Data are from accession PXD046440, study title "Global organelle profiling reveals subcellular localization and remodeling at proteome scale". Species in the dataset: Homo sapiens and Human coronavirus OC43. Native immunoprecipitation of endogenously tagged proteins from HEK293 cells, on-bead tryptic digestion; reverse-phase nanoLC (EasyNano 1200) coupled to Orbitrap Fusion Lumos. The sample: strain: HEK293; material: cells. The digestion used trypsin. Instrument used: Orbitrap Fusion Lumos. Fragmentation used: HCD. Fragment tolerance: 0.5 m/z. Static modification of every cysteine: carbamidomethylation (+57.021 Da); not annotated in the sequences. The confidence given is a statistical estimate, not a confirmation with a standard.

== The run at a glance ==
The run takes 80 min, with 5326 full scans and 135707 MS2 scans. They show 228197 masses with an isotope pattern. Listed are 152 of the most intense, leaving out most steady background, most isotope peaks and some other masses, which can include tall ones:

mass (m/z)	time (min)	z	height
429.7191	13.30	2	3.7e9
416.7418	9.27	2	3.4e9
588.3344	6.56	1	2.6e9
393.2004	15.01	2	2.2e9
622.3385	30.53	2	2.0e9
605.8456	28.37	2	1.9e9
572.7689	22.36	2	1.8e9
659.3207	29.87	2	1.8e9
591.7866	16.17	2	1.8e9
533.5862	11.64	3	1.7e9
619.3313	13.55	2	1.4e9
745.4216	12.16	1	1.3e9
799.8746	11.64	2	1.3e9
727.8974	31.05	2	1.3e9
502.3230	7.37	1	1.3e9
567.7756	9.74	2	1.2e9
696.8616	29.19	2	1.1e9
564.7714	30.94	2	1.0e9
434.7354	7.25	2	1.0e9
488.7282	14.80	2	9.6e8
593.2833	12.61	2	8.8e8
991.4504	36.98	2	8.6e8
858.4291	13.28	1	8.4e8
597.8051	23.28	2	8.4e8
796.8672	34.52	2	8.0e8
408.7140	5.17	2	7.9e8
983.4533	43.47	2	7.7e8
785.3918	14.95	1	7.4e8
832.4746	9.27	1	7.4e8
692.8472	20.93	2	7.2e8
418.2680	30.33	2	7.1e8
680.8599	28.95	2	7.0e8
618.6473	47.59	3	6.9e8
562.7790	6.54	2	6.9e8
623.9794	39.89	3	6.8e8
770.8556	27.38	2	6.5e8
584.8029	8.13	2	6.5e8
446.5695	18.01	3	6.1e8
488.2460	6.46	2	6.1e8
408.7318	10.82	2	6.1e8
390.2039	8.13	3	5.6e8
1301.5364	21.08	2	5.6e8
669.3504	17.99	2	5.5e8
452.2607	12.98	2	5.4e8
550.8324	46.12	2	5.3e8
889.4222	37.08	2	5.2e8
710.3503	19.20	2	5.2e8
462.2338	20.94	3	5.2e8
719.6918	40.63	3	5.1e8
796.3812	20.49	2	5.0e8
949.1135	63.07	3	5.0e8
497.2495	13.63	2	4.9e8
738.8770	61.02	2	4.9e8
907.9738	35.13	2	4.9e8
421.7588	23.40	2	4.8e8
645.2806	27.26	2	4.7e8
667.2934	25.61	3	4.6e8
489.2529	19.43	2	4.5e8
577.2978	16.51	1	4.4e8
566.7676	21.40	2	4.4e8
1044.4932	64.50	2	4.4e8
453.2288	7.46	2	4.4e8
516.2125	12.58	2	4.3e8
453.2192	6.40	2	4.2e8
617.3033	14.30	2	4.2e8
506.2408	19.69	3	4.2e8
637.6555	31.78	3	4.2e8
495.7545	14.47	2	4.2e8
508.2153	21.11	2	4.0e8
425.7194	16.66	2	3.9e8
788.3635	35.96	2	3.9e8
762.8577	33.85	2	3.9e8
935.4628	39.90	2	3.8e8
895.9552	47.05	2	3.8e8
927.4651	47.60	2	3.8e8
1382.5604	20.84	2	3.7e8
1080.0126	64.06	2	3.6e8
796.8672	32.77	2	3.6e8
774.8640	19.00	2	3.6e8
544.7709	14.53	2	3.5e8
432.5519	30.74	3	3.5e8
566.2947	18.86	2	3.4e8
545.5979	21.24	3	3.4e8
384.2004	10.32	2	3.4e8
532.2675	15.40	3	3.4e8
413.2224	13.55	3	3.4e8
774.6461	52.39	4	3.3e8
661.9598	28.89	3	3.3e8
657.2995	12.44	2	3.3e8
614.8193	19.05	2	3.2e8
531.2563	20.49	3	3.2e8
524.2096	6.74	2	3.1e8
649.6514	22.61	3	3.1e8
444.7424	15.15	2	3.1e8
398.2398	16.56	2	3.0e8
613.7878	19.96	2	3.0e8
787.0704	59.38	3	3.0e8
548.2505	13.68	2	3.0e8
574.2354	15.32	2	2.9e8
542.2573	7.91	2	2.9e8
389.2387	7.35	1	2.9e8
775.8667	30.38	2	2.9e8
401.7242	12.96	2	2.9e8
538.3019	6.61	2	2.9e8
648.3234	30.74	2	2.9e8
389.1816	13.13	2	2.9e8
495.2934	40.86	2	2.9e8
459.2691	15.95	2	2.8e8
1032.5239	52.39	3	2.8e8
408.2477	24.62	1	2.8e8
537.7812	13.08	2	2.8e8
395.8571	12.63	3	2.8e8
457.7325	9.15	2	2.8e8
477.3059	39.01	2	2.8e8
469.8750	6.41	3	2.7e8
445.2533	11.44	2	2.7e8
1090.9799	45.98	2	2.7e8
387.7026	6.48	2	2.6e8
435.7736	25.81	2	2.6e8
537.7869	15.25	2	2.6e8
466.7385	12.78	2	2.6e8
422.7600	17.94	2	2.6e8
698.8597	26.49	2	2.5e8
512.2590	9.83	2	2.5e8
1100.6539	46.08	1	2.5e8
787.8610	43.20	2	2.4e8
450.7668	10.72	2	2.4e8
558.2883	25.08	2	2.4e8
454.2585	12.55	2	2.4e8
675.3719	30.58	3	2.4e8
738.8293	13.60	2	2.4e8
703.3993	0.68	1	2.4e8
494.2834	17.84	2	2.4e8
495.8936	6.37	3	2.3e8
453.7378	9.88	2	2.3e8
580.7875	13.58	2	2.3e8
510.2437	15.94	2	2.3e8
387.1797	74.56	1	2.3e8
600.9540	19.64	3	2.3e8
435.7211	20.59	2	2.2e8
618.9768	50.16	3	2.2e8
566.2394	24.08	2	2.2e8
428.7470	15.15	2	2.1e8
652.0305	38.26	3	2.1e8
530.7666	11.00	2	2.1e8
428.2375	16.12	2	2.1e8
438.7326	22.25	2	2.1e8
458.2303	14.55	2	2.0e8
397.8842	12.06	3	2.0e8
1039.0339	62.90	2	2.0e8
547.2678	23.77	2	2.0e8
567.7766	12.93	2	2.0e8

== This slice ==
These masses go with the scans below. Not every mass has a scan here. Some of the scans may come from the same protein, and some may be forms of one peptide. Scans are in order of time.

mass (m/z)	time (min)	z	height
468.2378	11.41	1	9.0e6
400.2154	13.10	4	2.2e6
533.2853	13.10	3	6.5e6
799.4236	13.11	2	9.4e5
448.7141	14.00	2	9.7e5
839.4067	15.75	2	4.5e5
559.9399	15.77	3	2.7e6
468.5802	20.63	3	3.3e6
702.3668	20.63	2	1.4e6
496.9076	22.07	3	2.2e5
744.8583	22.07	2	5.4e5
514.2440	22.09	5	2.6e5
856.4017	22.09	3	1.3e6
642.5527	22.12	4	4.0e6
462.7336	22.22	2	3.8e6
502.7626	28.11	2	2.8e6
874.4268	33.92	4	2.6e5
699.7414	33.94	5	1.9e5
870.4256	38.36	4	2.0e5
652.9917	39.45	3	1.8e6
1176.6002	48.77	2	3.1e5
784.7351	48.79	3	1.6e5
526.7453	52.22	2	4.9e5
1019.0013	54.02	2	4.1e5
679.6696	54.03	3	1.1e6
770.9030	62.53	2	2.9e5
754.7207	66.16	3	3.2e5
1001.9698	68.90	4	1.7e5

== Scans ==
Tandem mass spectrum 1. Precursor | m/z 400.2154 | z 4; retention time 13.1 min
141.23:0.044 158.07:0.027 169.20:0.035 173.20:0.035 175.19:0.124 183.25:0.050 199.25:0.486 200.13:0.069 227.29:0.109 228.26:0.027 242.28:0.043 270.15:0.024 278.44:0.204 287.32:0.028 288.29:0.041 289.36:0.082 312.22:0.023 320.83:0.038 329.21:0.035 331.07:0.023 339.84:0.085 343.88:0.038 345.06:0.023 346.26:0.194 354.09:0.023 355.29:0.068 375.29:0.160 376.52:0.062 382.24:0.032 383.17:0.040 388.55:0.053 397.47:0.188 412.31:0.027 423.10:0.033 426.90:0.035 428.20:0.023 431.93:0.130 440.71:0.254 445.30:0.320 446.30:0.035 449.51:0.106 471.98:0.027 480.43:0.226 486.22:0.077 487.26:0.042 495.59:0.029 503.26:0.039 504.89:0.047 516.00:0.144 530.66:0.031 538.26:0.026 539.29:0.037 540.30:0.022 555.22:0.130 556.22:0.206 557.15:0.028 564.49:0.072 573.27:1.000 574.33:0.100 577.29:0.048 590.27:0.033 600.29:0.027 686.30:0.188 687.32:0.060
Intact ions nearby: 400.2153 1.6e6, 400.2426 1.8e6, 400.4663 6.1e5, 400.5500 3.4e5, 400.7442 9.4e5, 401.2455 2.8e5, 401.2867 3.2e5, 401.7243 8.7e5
Peak annotations: y_1 (175.19), y_2 (288.29), y_3 (375.29), y_4 (503.26), b_5 (577.29), b_5^2 (289.36), b_6^2 (339.84), b_7^2 (397.47), b_8^2 (440.71), y_5-17 (573.27), y_5-17+i (574.33)
Best match: RGILHTDSQSQSLR (confident)

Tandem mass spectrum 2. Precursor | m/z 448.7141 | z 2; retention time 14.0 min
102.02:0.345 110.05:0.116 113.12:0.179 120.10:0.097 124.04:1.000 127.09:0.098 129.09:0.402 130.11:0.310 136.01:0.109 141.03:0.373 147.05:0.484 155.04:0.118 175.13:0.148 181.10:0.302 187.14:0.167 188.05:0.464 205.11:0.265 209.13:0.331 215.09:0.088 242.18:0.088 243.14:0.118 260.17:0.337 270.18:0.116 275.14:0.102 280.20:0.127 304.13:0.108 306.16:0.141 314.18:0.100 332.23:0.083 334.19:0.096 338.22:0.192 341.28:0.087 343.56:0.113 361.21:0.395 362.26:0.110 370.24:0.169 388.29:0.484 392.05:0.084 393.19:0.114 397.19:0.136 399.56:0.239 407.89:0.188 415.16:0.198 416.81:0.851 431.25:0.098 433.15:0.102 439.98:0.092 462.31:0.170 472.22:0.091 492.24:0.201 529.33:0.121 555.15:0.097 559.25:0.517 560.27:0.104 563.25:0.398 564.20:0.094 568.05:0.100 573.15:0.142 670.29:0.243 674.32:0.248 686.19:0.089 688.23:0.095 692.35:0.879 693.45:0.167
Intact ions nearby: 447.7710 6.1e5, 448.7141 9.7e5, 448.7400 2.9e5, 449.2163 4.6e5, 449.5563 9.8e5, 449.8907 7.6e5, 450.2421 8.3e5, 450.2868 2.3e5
Peak annotations: y_1 (147.05), y_2 (260.17), y_3 (361.21), y_4 (492.24), y_5 (563.25), y_6 (692.35), b_2 (205.11), b_3 (334.19), y_1-18 (129.09), y_2-18 (242.18), y_2-17 (243.14), y_6-18 (674.32), a_3 (306.16), precursor-18^2 (439.98), y_3+i (362.26), y_5+i (564.20), y_6+i (693.45)
Best match: GM[Oxidation]EAMTLK (confident)

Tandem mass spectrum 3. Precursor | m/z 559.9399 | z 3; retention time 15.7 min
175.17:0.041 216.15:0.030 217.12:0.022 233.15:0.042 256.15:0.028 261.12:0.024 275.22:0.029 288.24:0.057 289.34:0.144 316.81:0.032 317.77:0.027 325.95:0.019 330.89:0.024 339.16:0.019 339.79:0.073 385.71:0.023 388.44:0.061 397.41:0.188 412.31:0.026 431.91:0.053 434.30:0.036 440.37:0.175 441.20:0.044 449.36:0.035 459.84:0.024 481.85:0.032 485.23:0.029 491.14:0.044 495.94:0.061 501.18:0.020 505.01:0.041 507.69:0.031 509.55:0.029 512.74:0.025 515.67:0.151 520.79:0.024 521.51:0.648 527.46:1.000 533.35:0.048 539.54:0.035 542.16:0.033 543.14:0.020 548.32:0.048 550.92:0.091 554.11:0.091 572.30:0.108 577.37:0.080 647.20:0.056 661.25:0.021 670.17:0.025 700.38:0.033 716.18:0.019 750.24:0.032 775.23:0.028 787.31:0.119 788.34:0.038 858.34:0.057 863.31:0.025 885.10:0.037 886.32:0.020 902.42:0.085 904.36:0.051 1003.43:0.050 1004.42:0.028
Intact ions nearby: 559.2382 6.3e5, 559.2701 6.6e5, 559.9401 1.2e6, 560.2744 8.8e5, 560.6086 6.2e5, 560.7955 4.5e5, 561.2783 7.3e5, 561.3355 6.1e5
Relative to scan 1, the neutral mass is about 79.97 Da heavier. Shared peaks include that scan's b_5, b_5^2, b_7^2, y_1 and y_2.
Peak annotations: y_1 (175.17), y_2 (288.24), y_5 (670.17), b_4 (440.37), b_5 (577.37), b_5^2 (289.34), b_7^2 (397.41), b_10^2 (548.32), y_4-98 (485.23), y_5-98 (572.30), y_6-98 (700.38), y_7-98 (787.31), y_8-98 (902.42), y_9-98 (1003.43), precursor-98^3 (527.46), precursor-18^3 (554.11), b_4+i (441.20), y_7-98+i (788.34), y_9-98+i (1004.42)
Best match: RGILHTDSQSQS[Phospho]LR (fairly confident) or RGILHTDSQS[Phospho]QSLR (doubtful)

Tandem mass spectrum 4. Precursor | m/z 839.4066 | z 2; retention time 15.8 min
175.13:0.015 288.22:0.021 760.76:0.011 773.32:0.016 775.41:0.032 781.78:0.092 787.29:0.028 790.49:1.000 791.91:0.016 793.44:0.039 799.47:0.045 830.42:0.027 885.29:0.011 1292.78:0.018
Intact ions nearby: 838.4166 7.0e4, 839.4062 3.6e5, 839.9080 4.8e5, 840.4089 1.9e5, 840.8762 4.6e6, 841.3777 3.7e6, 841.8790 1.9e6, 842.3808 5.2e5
Peak annotations: y_1 (175.13), y_2 (288.22), b_7 (793.44), y_7-98 (787.29), b_7-18 (775.41), b_12-98 (1292.78), precursor-98^2 (790.49), precursor-18^2 (830.42)
Best match: RGILHTDS[Phospho]QSQSLR (doubtful) or RGILHTDSQS[Phospho]QSLR (doubtful) or RGILHTDSQSQS[Phospho]LR (doubtful)

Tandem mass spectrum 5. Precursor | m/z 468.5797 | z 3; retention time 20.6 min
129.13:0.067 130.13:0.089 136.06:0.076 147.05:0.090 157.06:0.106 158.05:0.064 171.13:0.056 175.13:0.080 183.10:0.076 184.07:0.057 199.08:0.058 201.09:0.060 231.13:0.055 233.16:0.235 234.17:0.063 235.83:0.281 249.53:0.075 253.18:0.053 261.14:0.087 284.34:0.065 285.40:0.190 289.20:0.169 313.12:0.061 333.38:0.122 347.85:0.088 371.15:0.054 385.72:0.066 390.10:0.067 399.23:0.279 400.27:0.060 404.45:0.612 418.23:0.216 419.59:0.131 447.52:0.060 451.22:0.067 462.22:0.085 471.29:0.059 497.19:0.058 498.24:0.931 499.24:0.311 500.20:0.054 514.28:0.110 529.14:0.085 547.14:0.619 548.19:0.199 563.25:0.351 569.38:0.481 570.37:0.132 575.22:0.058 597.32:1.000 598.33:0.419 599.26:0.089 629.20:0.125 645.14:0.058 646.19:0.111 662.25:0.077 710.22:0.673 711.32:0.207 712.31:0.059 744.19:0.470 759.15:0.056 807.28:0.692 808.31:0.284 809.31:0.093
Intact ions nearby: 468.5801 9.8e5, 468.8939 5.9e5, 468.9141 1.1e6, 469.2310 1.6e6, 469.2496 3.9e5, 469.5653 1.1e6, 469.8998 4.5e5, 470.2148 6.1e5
Peak annotations: y_1 (175.13), y_2 (289.20), y_3 (418.23), y_4 (547.14), y_5 (710.22), y_6 (807.28), y_6^2 (404.45), y_10^2 (646.19), b_3 (399.23), b_4 (498.24), b_5 (597.32), b_6^2 (347.85), y_1-18 (157.06), y_4-18 (529.14), b_2-17 (253.18), a_3 (371.15), imm Y (136.06), b_3+i (400.27), b_4+i (499.24), y_4+i (548.19), b_5+i (598.33), y_5+i (711.32), y_6+i (808.31)
Best match: IREVVPYEENR (confident)

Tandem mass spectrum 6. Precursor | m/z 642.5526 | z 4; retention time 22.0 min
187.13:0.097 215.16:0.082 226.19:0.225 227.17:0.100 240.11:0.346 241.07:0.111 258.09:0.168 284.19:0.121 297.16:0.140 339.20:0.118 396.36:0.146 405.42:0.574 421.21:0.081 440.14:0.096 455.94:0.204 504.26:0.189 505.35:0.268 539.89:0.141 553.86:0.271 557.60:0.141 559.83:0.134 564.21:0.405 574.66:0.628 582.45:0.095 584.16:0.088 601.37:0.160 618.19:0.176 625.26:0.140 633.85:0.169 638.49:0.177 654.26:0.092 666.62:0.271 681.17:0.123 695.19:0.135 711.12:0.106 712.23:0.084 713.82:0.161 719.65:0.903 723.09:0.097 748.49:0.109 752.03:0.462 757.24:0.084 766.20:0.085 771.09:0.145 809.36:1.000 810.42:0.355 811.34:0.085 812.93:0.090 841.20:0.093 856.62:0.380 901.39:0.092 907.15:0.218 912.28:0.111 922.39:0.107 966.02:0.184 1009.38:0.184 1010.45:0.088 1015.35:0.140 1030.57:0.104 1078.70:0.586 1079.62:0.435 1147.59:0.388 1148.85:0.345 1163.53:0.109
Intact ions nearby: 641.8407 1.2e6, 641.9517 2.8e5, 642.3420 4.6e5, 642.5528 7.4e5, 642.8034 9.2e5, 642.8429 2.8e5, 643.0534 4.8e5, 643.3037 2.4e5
Peak annotations: y_2 (284.19), y_3 (421.21), y_4 (584.16), y_6 (809.36), y_6^2 (405.42), y_7 (922.39), y_9 (1147.59), y_9^2 (574.66), y_12^2 (757.24), y_16^2 (901.39), y_19^2 (1078.70), y_19^3 (719.65), y_20^3 (752.03), b_2 (258.09), b_14^2 (711.12), b_2-18 (240.11), b_3-18 (297.16), y_6+i (810.42)
Best match: EQGPPEEGSGSHEVPQLPQYHHK (confident)

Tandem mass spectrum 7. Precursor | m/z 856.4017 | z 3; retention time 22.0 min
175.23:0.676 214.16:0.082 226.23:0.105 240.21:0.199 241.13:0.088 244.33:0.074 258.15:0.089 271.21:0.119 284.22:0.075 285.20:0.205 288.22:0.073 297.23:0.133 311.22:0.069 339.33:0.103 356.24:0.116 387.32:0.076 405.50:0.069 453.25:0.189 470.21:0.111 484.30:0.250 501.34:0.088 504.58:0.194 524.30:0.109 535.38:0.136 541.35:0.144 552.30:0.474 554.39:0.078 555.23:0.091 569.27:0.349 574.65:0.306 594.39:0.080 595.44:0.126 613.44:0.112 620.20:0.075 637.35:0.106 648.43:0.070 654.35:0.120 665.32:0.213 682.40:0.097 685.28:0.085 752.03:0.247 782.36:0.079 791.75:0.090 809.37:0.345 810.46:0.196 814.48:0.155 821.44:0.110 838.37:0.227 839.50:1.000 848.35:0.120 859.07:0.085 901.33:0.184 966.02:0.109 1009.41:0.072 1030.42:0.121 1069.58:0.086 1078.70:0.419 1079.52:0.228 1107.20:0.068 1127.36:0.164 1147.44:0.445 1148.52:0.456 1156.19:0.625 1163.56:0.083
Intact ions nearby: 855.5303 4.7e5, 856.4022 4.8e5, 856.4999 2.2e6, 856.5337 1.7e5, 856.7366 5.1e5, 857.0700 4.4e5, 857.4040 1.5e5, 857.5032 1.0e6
The same neutral mass as scan 6, in a different charge state and at about the same time. Shared peaks include that scan's y_2, y_6, y_6^2, y_9, y_9^2, y_16^2, y_19^2 and y_20^3.
Peak annotations: y_2 (284.22), y_6 (809.37), y_6^2 (405.50), y_9 (1147.44), y_9^2 (574.65), y_16^2 (901.33), y_18^2 (1030.42), y_19^2 (1078.70), y_20^2 (1127.36), y_20^3 (752.03), b_2 (258.15), b_6-18 (620.20), b_16-18^2 (814.48), y_6+i (810.46)
Best match: EQGPPEEGSGSHEVPQLPQYHHK (fairly confident)

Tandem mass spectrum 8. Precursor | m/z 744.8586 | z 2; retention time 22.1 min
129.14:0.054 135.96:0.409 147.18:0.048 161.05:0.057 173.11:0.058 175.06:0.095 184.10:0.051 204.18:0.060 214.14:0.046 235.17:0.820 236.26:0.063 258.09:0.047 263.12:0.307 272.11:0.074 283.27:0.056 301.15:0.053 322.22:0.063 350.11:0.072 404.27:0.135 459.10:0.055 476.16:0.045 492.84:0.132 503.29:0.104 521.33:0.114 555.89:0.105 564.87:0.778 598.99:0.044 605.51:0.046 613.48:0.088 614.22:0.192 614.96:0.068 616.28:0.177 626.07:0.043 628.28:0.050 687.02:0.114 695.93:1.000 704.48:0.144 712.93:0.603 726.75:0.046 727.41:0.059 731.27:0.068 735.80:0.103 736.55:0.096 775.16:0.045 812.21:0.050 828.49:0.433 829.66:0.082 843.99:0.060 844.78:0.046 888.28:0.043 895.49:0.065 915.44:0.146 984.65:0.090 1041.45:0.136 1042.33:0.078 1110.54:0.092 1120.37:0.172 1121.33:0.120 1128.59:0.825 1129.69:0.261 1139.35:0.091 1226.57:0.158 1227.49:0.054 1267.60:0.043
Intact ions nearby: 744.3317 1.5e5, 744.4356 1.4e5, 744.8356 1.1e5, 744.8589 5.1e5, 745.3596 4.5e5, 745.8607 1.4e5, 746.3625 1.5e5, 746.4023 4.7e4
Peak annotations: y_1 (147.18), y_3 (404.27), y_4 (503.29), y_5 (616.28), y_7 (828.49), y_8 (915.44), y_11 (1226.57), b_2 (263.12), b_3 (350.11), y_1-18 (129.14), y_9-98 (984.65), y_9-98^2 (492.84), y_10-98 (1041.45), y_10-98^2 (521.33), y_11-98 (1128.59), y_11-98^2 (564.87), b_5-98 (476.16), b_9-98 (888.28), a_2 (235.17), a_3 (322.22), y_12-98^2 or y_11^2 (614.22), precursor-98^2 (695.93), precursor-18^2 (735.80), y_7+i (829.66), y_10-98+i (1042.33), y_11-98+i (1129.69), y_11+i (1227.49)
Best match: YVSGS[Phospho]SPDLVTRK (fairly confident) or YVSGSS[Phospho]PDLVTRK (doubtful)

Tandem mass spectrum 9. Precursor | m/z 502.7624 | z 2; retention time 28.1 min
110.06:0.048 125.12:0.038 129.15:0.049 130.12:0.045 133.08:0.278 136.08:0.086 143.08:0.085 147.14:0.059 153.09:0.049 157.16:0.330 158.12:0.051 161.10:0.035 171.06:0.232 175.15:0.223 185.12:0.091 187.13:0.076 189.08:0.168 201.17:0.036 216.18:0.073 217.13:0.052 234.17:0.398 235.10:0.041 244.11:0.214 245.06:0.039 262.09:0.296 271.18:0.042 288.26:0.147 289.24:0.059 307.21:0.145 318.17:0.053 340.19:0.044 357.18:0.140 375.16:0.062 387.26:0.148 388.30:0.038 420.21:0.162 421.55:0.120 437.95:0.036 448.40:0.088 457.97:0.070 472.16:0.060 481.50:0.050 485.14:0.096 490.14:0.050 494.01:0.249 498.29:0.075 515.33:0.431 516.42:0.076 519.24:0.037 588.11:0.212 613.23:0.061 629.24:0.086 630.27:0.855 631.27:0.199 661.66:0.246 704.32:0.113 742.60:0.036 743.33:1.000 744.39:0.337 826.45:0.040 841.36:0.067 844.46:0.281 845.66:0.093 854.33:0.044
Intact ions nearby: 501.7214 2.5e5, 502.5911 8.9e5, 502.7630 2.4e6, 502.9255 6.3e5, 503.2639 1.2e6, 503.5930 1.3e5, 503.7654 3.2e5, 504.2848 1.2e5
Peak annotations: y_1 (175.15), y_2 (288.26), y_3 (387.26), y_4 (515.33), y_5 (630.27), y_6 (743.33), y_7 (844.46), b_2 (262.09), b_3 (375.16), b_4 (490.14), y_1-18 (157.16), y_2-17 (271.18), y_4-17 (498.29), y_5-17 (613.23), y_7-18 (826.45), b_2-18 (244.11), b_3-18 (357.18), b_4-18 (472.16), a_1 (133.08), a_2 (234.17), precursor-18^2 (494.01), y_3+i (388.30), y_4+i (516.42), y_5+i (631.27), y_6+i (744.39), y_7+i (845.66)
Best match: CTLDQVIR (confident)

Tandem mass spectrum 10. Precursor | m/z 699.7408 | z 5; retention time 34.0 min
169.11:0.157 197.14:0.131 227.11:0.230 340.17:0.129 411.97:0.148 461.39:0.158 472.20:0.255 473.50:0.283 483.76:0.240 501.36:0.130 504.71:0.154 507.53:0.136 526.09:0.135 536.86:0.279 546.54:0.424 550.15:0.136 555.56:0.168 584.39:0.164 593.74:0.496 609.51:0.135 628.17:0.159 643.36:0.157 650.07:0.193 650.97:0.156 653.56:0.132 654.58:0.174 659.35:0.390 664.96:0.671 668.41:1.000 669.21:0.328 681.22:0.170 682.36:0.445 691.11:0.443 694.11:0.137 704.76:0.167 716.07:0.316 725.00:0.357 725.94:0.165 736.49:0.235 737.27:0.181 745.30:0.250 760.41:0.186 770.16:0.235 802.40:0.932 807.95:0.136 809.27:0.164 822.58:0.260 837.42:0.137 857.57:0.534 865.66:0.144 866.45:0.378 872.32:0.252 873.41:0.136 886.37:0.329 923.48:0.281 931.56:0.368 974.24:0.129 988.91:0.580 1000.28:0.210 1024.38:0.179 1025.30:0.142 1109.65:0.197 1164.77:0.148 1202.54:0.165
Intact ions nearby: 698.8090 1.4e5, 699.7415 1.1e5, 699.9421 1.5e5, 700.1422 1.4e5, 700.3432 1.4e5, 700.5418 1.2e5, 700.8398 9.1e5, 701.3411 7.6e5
Peak annotations: y_8^2 (483.76), y_10^2 (609.51), y_13^2 (745.30), y_16^2 (931.56), y_17^2 (988.91), y_27^3 (1000.28), b_7 (584.39), b_9 (822.58), b_9^2 (411.97), b_10^2 (461.39), b_11^2 (504.71), b_12 (1109.65), b_12^2 (555.56), b_14^2 (668.41), b_15^2 (725.00), b_16^2 (760.41), y_18^2 or b_30-18^3 (1024.38)
Best match: PGASAISHTVSTPELANMQLQGSHNYSTAHM[Oxidation]LK (confident)

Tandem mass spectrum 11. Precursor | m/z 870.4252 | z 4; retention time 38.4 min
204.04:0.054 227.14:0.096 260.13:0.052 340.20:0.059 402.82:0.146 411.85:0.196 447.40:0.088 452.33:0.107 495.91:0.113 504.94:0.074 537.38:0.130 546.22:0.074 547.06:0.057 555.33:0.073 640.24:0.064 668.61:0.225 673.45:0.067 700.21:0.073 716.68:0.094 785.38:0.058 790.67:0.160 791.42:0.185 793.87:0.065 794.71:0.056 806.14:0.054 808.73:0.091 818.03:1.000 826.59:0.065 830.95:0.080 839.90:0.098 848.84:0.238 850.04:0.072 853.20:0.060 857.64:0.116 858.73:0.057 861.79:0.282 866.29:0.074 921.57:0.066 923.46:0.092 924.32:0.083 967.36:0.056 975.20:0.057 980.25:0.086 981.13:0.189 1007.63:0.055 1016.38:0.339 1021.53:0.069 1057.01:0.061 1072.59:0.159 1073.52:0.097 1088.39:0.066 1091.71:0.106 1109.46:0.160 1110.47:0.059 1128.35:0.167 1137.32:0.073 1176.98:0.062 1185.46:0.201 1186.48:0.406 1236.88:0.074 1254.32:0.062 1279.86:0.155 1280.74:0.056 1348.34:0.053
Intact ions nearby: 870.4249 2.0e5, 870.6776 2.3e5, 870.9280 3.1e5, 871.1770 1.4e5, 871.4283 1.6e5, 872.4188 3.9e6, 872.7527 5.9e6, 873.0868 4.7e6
Relative to scan 10, this peptide measures about 16.00 Da lighter. The peaks in common include scan 10's b_9^2, b_11^2, b_12, b_12^2 and b_14^2. Shifted by that mass, divided by the ion's charge: scan 10's y_16^2 to 923.46.
Peak annotations: y_2 (260.13), y_6 (700.21), y_12^2 (673.45), y_14^2 (793.87), y_16^2 (923.46), y_18^2 (1016.38), y_19^2 (1072.59), y_20^2 (1137.32), y_21^2 (1185.46), y_23^2 (1279.86), b_9^2 (411.85), b_10 (921.57), b_11^2 (504.94), b_12 (1109.46), b_12^2 (555.33), b_14^2 (668.61), b_12+i (1110.47)
Best match: PGASAISHTVSTPELANMQLQGSHNYSTAHMLK (confident)

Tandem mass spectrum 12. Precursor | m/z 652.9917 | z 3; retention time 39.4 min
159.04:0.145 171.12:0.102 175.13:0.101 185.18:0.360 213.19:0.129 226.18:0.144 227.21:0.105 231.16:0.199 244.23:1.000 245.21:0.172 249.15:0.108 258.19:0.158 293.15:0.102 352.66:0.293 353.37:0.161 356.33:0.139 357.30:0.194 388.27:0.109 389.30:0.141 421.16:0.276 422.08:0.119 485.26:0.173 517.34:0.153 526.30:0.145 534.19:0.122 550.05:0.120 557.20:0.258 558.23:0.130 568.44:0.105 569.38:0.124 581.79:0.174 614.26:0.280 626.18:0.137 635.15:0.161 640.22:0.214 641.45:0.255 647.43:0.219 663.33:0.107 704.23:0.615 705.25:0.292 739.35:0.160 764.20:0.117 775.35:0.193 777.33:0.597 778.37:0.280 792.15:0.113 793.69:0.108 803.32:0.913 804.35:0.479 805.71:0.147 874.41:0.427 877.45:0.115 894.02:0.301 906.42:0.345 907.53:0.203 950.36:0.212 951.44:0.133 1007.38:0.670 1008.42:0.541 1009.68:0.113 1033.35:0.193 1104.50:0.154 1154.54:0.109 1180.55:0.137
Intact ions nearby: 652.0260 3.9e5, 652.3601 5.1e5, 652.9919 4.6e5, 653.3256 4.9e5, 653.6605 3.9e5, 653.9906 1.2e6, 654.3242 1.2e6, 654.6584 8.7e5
Peak annotations: y_2 (244.23), y_3 (357.30), y_4 (485.26), y_5 (614.26), y_6 (777.33), y_6^2 (389.30), y_7 (906.42), y_8 (1007.38), y_9 (1154.54), y_13^2 (793.69), b_5 (557.20), b_6 (704.23), b_6^2 (352.66), b_7 (803.32), b_8 (950.36), b_9^2 (526.30), b_10 (1180.55), b_9-18^2 (517.34), b_10-18^2 (581.79), b_11-18^2 (663.33), a_7 (775.35), b_6+i (705.25), y_6+i (778.37), b_7+i (804.35), y_7+i (907.53), b_8+i (951.44), y_8+i (1008.42)
Best match: KLEEGM[Oxidation]VFTEYEQIPK (confident)

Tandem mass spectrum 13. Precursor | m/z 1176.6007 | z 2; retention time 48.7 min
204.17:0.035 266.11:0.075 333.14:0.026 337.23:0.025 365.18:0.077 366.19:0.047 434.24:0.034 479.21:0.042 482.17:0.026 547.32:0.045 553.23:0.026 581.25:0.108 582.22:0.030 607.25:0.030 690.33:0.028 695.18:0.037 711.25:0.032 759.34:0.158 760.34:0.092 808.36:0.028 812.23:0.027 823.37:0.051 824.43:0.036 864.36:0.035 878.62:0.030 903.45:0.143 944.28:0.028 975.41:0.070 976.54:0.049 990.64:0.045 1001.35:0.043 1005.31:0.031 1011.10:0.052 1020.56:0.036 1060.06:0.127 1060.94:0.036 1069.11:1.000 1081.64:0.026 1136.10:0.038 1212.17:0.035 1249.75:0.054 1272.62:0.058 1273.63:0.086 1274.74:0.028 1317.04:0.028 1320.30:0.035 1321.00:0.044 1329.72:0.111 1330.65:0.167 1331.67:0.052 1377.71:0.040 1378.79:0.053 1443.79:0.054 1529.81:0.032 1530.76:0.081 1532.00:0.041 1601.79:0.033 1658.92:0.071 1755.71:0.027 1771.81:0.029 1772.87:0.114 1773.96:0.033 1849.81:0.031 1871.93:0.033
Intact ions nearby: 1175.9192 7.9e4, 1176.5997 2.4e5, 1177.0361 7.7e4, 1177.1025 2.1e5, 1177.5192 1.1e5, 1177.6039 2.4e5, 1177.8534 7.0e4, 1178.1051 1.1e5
Peak annotations: y_3 (333.14), y_4 (434.24), y_5 (547.32), y_7 (759.34), y_9 (975.41), y_12 (1272.62), y_13 (1329.72), y_15 (1529.81), y_18 (1771.81), b_5 (482.17), b_6 (581.25), b_7 (695.18), b_9 (823.37), b_15 (1377.71), b_11-18 (1005.31), a_6 (553.23), y_22-18^2 or y_22-17^2 (1060.06), b_6+i (582.22), y_7+i (760.34), y_9+i (976.54)
Best match: TDPPAVNGASLGPSISEPDLTSVK (fairly confident)

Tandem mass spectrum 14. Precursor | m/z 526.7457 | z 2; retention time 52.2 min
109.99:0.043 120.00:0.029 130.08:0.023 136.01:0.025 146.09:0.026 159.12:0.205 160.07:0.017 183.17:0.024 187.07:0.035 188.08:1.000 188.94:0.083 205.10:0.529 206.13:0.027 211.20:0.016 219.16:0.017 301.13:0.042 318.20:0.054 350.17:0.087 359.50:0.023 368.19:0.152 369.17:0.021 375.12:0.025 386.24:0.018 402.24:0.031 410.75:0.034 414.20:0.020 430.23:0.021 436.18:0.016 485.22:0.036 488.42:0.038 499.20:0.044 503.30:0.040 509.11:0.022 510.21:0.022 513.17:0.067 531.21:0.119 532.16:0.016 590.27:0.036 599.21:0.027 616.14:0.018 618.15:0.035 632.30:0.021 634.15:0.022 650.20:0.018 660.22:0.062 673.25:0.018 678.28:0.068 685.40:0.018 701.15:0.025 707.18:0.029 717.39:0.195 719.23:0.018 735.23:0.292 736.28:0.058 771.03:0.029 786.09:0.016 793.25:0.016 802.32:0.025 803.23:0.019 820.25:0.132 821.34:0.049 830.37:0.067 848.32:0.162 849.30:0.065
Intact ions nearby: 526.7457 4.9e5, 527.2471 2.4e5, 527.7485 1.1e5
Peak annotations: y_1 (205.10), y_2 (318.20), y_3 (375.12), b_3 (368.19), b_4 (531.21), b_5 (678.28), b_6 (735.23), b_7 (848.32), y_1-18 (187.07), y_1-17 (188.08), b_3-18 (350.17), b_4-18 (513.17), b_5-18 (660.22), b_6-18 (717.39), b_7-18 (830.37), imm H (109.99), imm F (120.00), imm Y (136.01), imm W (159.12), b_3+i (369.17), b_4+i (532.16), b_6+i (736.28), b_7+i (849.30)
Best match: ETHYFGLW (confident)

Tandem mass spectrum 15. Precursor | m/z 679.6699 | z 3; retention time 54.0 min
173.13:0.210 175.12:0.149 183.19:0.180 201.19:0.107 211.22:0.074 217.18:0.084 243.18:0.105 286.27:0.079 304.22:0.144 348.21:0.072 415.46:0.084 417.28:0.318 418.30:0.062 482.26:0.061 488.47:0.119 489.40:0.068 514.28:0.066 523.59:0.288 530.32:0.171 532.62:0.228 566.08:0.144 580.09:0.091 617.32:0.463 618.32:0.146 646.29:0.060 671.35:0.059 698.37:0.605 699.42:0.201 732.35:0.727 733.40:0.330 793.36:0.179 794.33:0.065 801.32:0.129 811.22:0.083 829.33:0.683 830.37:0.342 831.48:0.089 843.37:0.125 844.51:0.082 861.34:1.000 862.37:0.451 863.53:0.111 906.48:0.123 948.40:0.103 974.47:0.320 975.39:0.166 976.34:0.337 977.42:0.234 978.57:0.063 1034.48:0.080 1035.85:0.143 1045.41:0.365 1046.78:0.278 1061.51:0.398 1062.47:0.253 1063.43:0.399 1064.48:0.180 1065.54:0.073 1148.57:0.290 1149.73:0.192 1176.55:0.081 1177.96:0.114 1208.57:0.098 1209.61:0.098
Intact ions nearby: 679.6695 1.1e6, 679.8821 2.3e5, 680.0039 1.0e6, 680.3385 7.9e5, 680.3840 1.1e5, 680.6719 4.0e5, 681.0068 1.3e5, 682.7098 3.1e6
Peak annotations: y_1 (175.12), y_2 (304.22), y_3 (417.28), y_4 (530.32), y_5 (617.32), y_6 (732.35), y_7 (861.34), y_8 (974.47), y_9 (1061.51), y_10 (1208.57), b_4 (482.26), b_6 (698.37), b_7 (829.33), b_7^2 (415.46), b_8 (976.34), b_9 (1063.43), b_9^2 (532.62), b_10 (1176.55), y_7-18 (843.37), b_9-18 (1045.41), a_7 (801.32), b_14^2 or b_7-18 (811.22), y_3+i (418.30), y_5+i (618.32), b_6+i (699.42), y_6+i (733.40), b_7+i (830.37), y_7-18+i (844.51), y_7+i (862.37), y_8+i (975.39), b_8+i (977.42), y_9+i (1062.47), b_9+i (1064.48)
Best match: ERPVSEMFSLEDSIIER (confident)

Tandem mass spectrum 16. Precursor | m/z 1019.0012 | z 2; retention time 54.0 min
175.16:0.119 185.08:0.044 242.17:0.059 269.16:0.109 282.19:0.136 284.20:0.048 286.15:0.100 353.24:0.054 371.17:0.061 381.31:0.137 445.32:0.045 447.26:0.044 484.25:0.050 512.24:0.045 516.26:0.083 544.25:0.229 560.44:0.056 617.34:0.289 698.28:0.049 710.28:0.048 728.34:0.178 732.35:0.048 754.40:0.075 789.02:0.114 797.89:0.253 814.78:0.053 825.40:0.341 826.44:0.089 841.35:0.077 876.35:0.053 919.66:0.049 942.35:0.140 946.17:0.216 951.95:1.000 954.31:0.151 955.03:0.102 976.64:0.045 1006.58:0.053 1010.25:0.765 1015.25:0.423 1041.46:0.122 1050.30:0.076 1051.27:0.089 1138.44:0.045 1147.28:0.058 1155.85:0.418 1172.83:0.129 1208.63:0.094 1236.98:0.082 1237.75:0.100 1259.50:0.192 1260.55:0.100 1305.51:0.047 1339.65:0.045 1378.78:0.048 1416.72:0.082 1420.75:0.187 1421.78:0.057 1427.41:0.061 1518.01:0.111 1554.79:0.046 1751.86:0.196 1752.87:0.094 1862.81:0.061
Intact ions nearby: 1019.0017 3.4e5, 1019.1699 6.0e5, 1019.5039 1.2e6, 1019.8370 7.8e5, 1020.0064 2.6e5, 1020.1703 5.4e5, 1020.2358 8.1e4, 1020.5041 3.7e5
Same neutral mass as scan 15, in a different charge state and at about the same time. Recurring here: scan 15's b_6, b_8, y_1, y_5, y_6 and y_10.
Peak annotations: y_1 (175.16), y_5 (617.34), y_6 (732.35), y_10 (1208.63), y_11 (1339.65), y_15 (1751.86), y_15^2 (876.35), y_16^2 (954.31), b_2 (286.15), b_6 (698.28), b_8 (976.64), b_11 (1305.51), b_12 (1420.75), b_13^2 (754.40), b_16 (1862.81), y_4-18 (512.24), b_2-17 (269.16), precursor-18^2 (1010.25), b_12+i (1421.78), y_15+i (1752.87)
Best match: ERPVSEMFSLEDSIIER (confident)

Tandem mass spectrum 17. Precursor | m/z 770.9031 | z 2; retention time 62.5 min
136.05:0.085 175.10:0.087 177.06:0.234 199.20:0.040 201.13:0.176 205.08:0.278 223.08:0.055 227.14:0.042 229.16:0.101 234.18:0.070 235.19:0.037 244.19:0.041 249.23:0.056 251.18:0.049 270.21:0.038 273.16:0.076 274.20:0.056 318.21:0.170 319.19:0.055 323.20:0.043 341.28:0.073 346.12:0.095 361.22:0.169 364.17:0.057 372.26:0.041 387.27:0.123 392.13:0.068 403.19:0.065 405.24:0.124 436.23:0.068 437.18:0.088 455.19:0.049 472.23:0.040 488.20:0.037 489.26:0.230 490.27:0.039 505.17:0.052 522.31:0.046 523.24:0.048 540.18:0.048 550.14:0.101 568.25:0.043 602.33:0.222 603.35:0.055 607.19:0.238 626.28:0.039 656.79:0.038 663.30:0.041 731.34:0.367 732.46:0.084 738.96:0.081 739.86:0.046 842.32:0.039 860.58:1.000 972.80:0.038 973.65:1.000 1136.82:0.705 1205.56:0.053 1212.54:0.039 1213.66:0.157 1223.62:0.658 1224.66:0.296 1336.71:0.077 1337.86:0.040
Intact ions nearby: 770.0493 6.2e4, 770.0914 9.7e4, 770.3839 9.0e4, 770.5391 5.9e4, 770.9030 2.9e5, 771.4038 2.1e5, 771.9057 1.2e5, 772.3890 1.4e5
Peak annotations: y_1 (175.10), y_2 (274.20), y_3 (361.22), y_4 (489.26), y_5 (602.33), y_6 (731.34), y_7 (860.58), y_8 (973.65), y_9 (1136.82), y_10 (1223.62), y_11 (1336.71), b_2 (205.08), b_3 (318.21), b_4 (405.24), b_5 (568.25), y_4-17 (472.23), y_10-18 (1205.56), b_4-18 (387.27), b_5-18 (550.14), b_6-18 (663.30), a_2 (177.06), a_5 (540.18), imm Y (136.05), y_4+i (490.27), y_5+i (603.35), y_6+i (732.46), y_10+i (1224.66), y_11+i (1337.86)
Best match: GFLSYLEEIQSVR (confident)

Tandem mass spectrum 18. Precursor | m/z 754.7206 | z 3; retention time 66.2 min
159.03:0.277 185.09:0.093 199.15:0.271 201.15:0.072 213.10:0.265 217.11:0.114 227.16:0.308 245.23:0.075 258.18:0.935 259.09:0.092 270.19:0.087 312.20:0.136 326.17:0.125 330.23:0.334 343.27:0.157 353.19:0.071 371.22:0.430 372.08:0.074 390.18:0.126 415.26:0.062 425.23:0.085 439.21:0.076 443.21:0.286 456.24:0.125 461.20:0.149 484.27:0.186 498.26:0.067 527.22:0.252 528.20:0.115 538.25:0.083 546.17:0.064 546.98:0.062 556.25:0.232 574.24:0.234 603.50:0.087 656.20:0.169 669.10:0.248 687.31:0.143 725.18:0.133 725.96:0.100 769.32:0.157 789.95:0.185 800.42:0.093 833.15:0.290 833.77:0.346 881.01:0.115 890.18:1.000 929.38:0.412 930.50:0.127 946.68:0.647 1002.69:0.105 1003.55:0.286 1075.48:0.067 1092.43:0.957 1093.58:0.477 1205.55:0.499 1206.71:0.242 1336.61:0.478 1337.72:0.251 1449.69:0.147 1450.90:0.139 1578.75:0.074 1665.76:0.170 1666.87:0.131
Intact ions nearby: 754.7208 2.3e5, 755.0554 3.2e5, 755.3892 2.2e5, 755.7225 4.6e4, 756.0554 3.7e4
Peak annotations: y_3 (390.18), y_4 (527.22), y_5 (656.20), y_6 (769.32), y_7 (929.38), y_8 (1092.43), y_9 (1205.55), y_9^2 (603.50), y_10 (1336.61), y_11 (1449.69), y_11^2 (725.18), y_12 (1578.75), y_12^2 (789.95), y_13 (1665.76), y_13^2 (833.77), y_13^3 (556.25), y_14^2 (890.18), y_15^2 (946.68), b_2 (159.03), b_3 (258.18), b_4 (371.22), b_5 (484.27), y_8-17 (1075.48), y_14-18^2 (881.01), b_4-18 (353.19), a_5 (456.24), y_10^2 or y_16^3 (669.10), y_4+i (528.20), y_7+i (930.50), y_8+i (1093.58), y_9+i (1206.71), y_10+i (1337.72), y_13+i (1666.87)
Best match: TGVLILSELMIYCLEHNEK (confident)

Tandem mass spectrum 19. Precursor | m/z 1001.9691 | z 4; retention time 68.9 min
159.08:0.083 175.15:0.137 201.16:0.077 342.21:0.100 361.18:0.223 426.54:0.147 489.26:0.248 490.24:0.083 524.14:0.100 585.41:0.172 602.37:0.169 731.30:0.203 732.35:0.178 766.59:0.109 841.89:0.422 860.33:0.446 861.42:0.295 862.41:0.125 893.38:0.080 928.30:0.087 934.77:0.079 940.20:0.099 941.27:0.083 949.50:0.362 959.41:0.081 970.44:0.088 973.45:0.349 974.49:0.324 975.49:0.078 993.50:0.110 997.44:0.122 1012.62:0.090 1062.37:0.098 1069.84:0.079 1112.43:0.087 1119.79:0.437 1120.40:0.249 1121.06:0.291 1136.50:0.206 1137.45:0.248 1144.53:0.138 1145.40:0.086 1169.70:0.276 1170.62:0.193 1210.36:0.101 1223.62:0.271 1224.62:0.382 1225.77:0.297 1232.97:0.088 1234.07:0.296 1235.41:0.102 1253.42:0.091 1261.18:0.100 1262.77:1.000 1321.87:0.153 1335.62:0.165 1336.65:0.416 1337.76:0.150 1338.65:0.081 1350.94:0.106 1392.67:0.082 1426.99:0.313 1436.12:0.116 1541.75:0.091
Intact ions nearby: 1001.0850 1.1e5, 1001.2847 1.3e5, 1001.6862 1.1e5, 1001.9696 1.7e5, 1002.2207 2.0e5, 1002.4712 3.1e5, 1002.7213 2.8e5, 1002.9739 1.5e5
Compared with scan 17, this peptide measures about 2464.06 Da heavier. Recurring here: that scan's y_4, y_5, y_6, y_7, y_8, y_9, y_10 and y_11.
Peak annotations: y_1 (175.15), y_3 (361.18), y_4 (489.26), y_5 (602.37), y_6 (731.30), y_7 (860.33), y_8 (973.45), y_9 (1136.50), y_10 (1223.62), y_11 (1336.65), b_2 (201.16), b_4 (524.14), b_9 (1144.53), b_17^2 (1062.37), b_18^2 (1119.79), b_20^2 (1232.97), b_7 or b_23^3 (928.30), imm W (159.08), y_4+i (490.24), y_7+i (861.42), b_9+i (1145.40), y_11+i (1337.76)
Best match: TVWHLQYTDWPDHGCPEDVQGFLSYLEEIQSVR (confident)

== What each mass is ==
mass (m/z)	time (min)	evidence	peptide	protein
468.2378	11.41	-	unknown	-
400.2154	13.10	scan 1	RGILHTDSQSQSLR	PTPN14
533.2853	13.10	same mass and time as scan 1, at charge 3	RGILHTDSQSQSLR	PTPN14
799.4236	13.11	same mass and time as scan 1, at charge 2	RGILHTDSQSQSLR	PTPN14
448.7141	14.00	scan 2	GM[Oxidation]EAMTLK	PTPN14
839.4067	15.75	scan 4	RGILHTDS[Phospho]QSQSLR (only a guess)	PTPN14, if the peptide is right
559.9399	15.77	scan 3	RGILHTDSQSQS[Phospho]LR (site uncertain)	PTPN14
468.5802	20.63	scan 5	IREVVPYEENR	PTPN14
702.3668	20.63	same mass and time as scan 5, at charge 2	IREVVPYEENR	PTPN14
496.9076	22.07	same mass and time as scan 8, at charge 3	YVSGS[Phospho]SPDLVTRK (site uncertain)	PTPN14
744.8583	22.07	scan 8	YVSGS[Phospho]SPDLVTRK (site uncertain)	PTPN14
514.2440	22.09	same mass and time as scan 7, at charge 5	EQGPPEEGSGSHEVPQLPQYHHK	PTPN14
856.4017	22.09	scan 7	EQGPPEEGSGSHEVPQLPQYHHK	PTPN14
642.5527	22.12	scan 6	EQGPPEEGSGSHEVPQLPQYHHK	PTPN14
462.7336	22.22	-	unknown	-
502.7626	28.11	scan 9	CTLDQVIR	PTPN14
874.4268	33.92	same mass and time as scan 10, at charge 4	PGASAISHTVSTPELANMQLQGSHNYSTAHM[Oxidation]LK	PTPN14
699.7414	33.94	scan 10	PGASAISHTVSTPELANMQLQGSHNYSTAHM[Oxidation]LK	PTPN14
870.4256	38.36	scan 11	PGASAISHTVSTPELANMQLQGSHNYSTAHMLK	PTPN14
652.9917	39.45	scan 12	KLEEGM[Oxidation]VFTEYEQIPK	PTPN14
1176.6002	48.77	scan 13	TDPPAVNGASLGPSISEPDLTSVK	PTPN14
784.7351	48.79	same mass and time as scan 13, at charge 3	TDPPAVNGASLGPSISEPDLTSVK	PTPN14
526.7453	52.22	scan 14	ETHYFGLW	PTPN14
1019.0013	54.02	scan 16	ERPVSEMFSLEDSIIER	PTPN14
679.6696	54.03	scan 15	ERPVSEMFSLEDSIIER	PTPN14
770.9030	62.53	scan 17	GFLSYLEEIQSVR	PTPN14 (or a close relative)
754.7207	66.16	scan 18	TGVLILSELMIYCLEHNEK	PTPN14
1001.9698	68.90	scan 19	TVWHLQYTDWPDHGCPEDVQGFLSYLEEIQSVR	PTPN14

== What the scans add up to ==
- Scans 1, 2, 3, 5, 6, 7, 8, 9, 10, 11, 12, 13, 14, 15, 16, 17, 18 and 19: 14 peptides of Tyrosine-protein phosphatase non-receptor type 14 (PTPN14, Q15678). These scans cover residues 58-65, 133-140, 454-467, 528-560, 589-601, 652-659, 673-695, 794-817, 827-843, 903-918, 939-949, 1068-1100 and 1128-1146 of its 1187 residues. 1 of the peptides could also come from a close relative. Scan 4 may belong here too.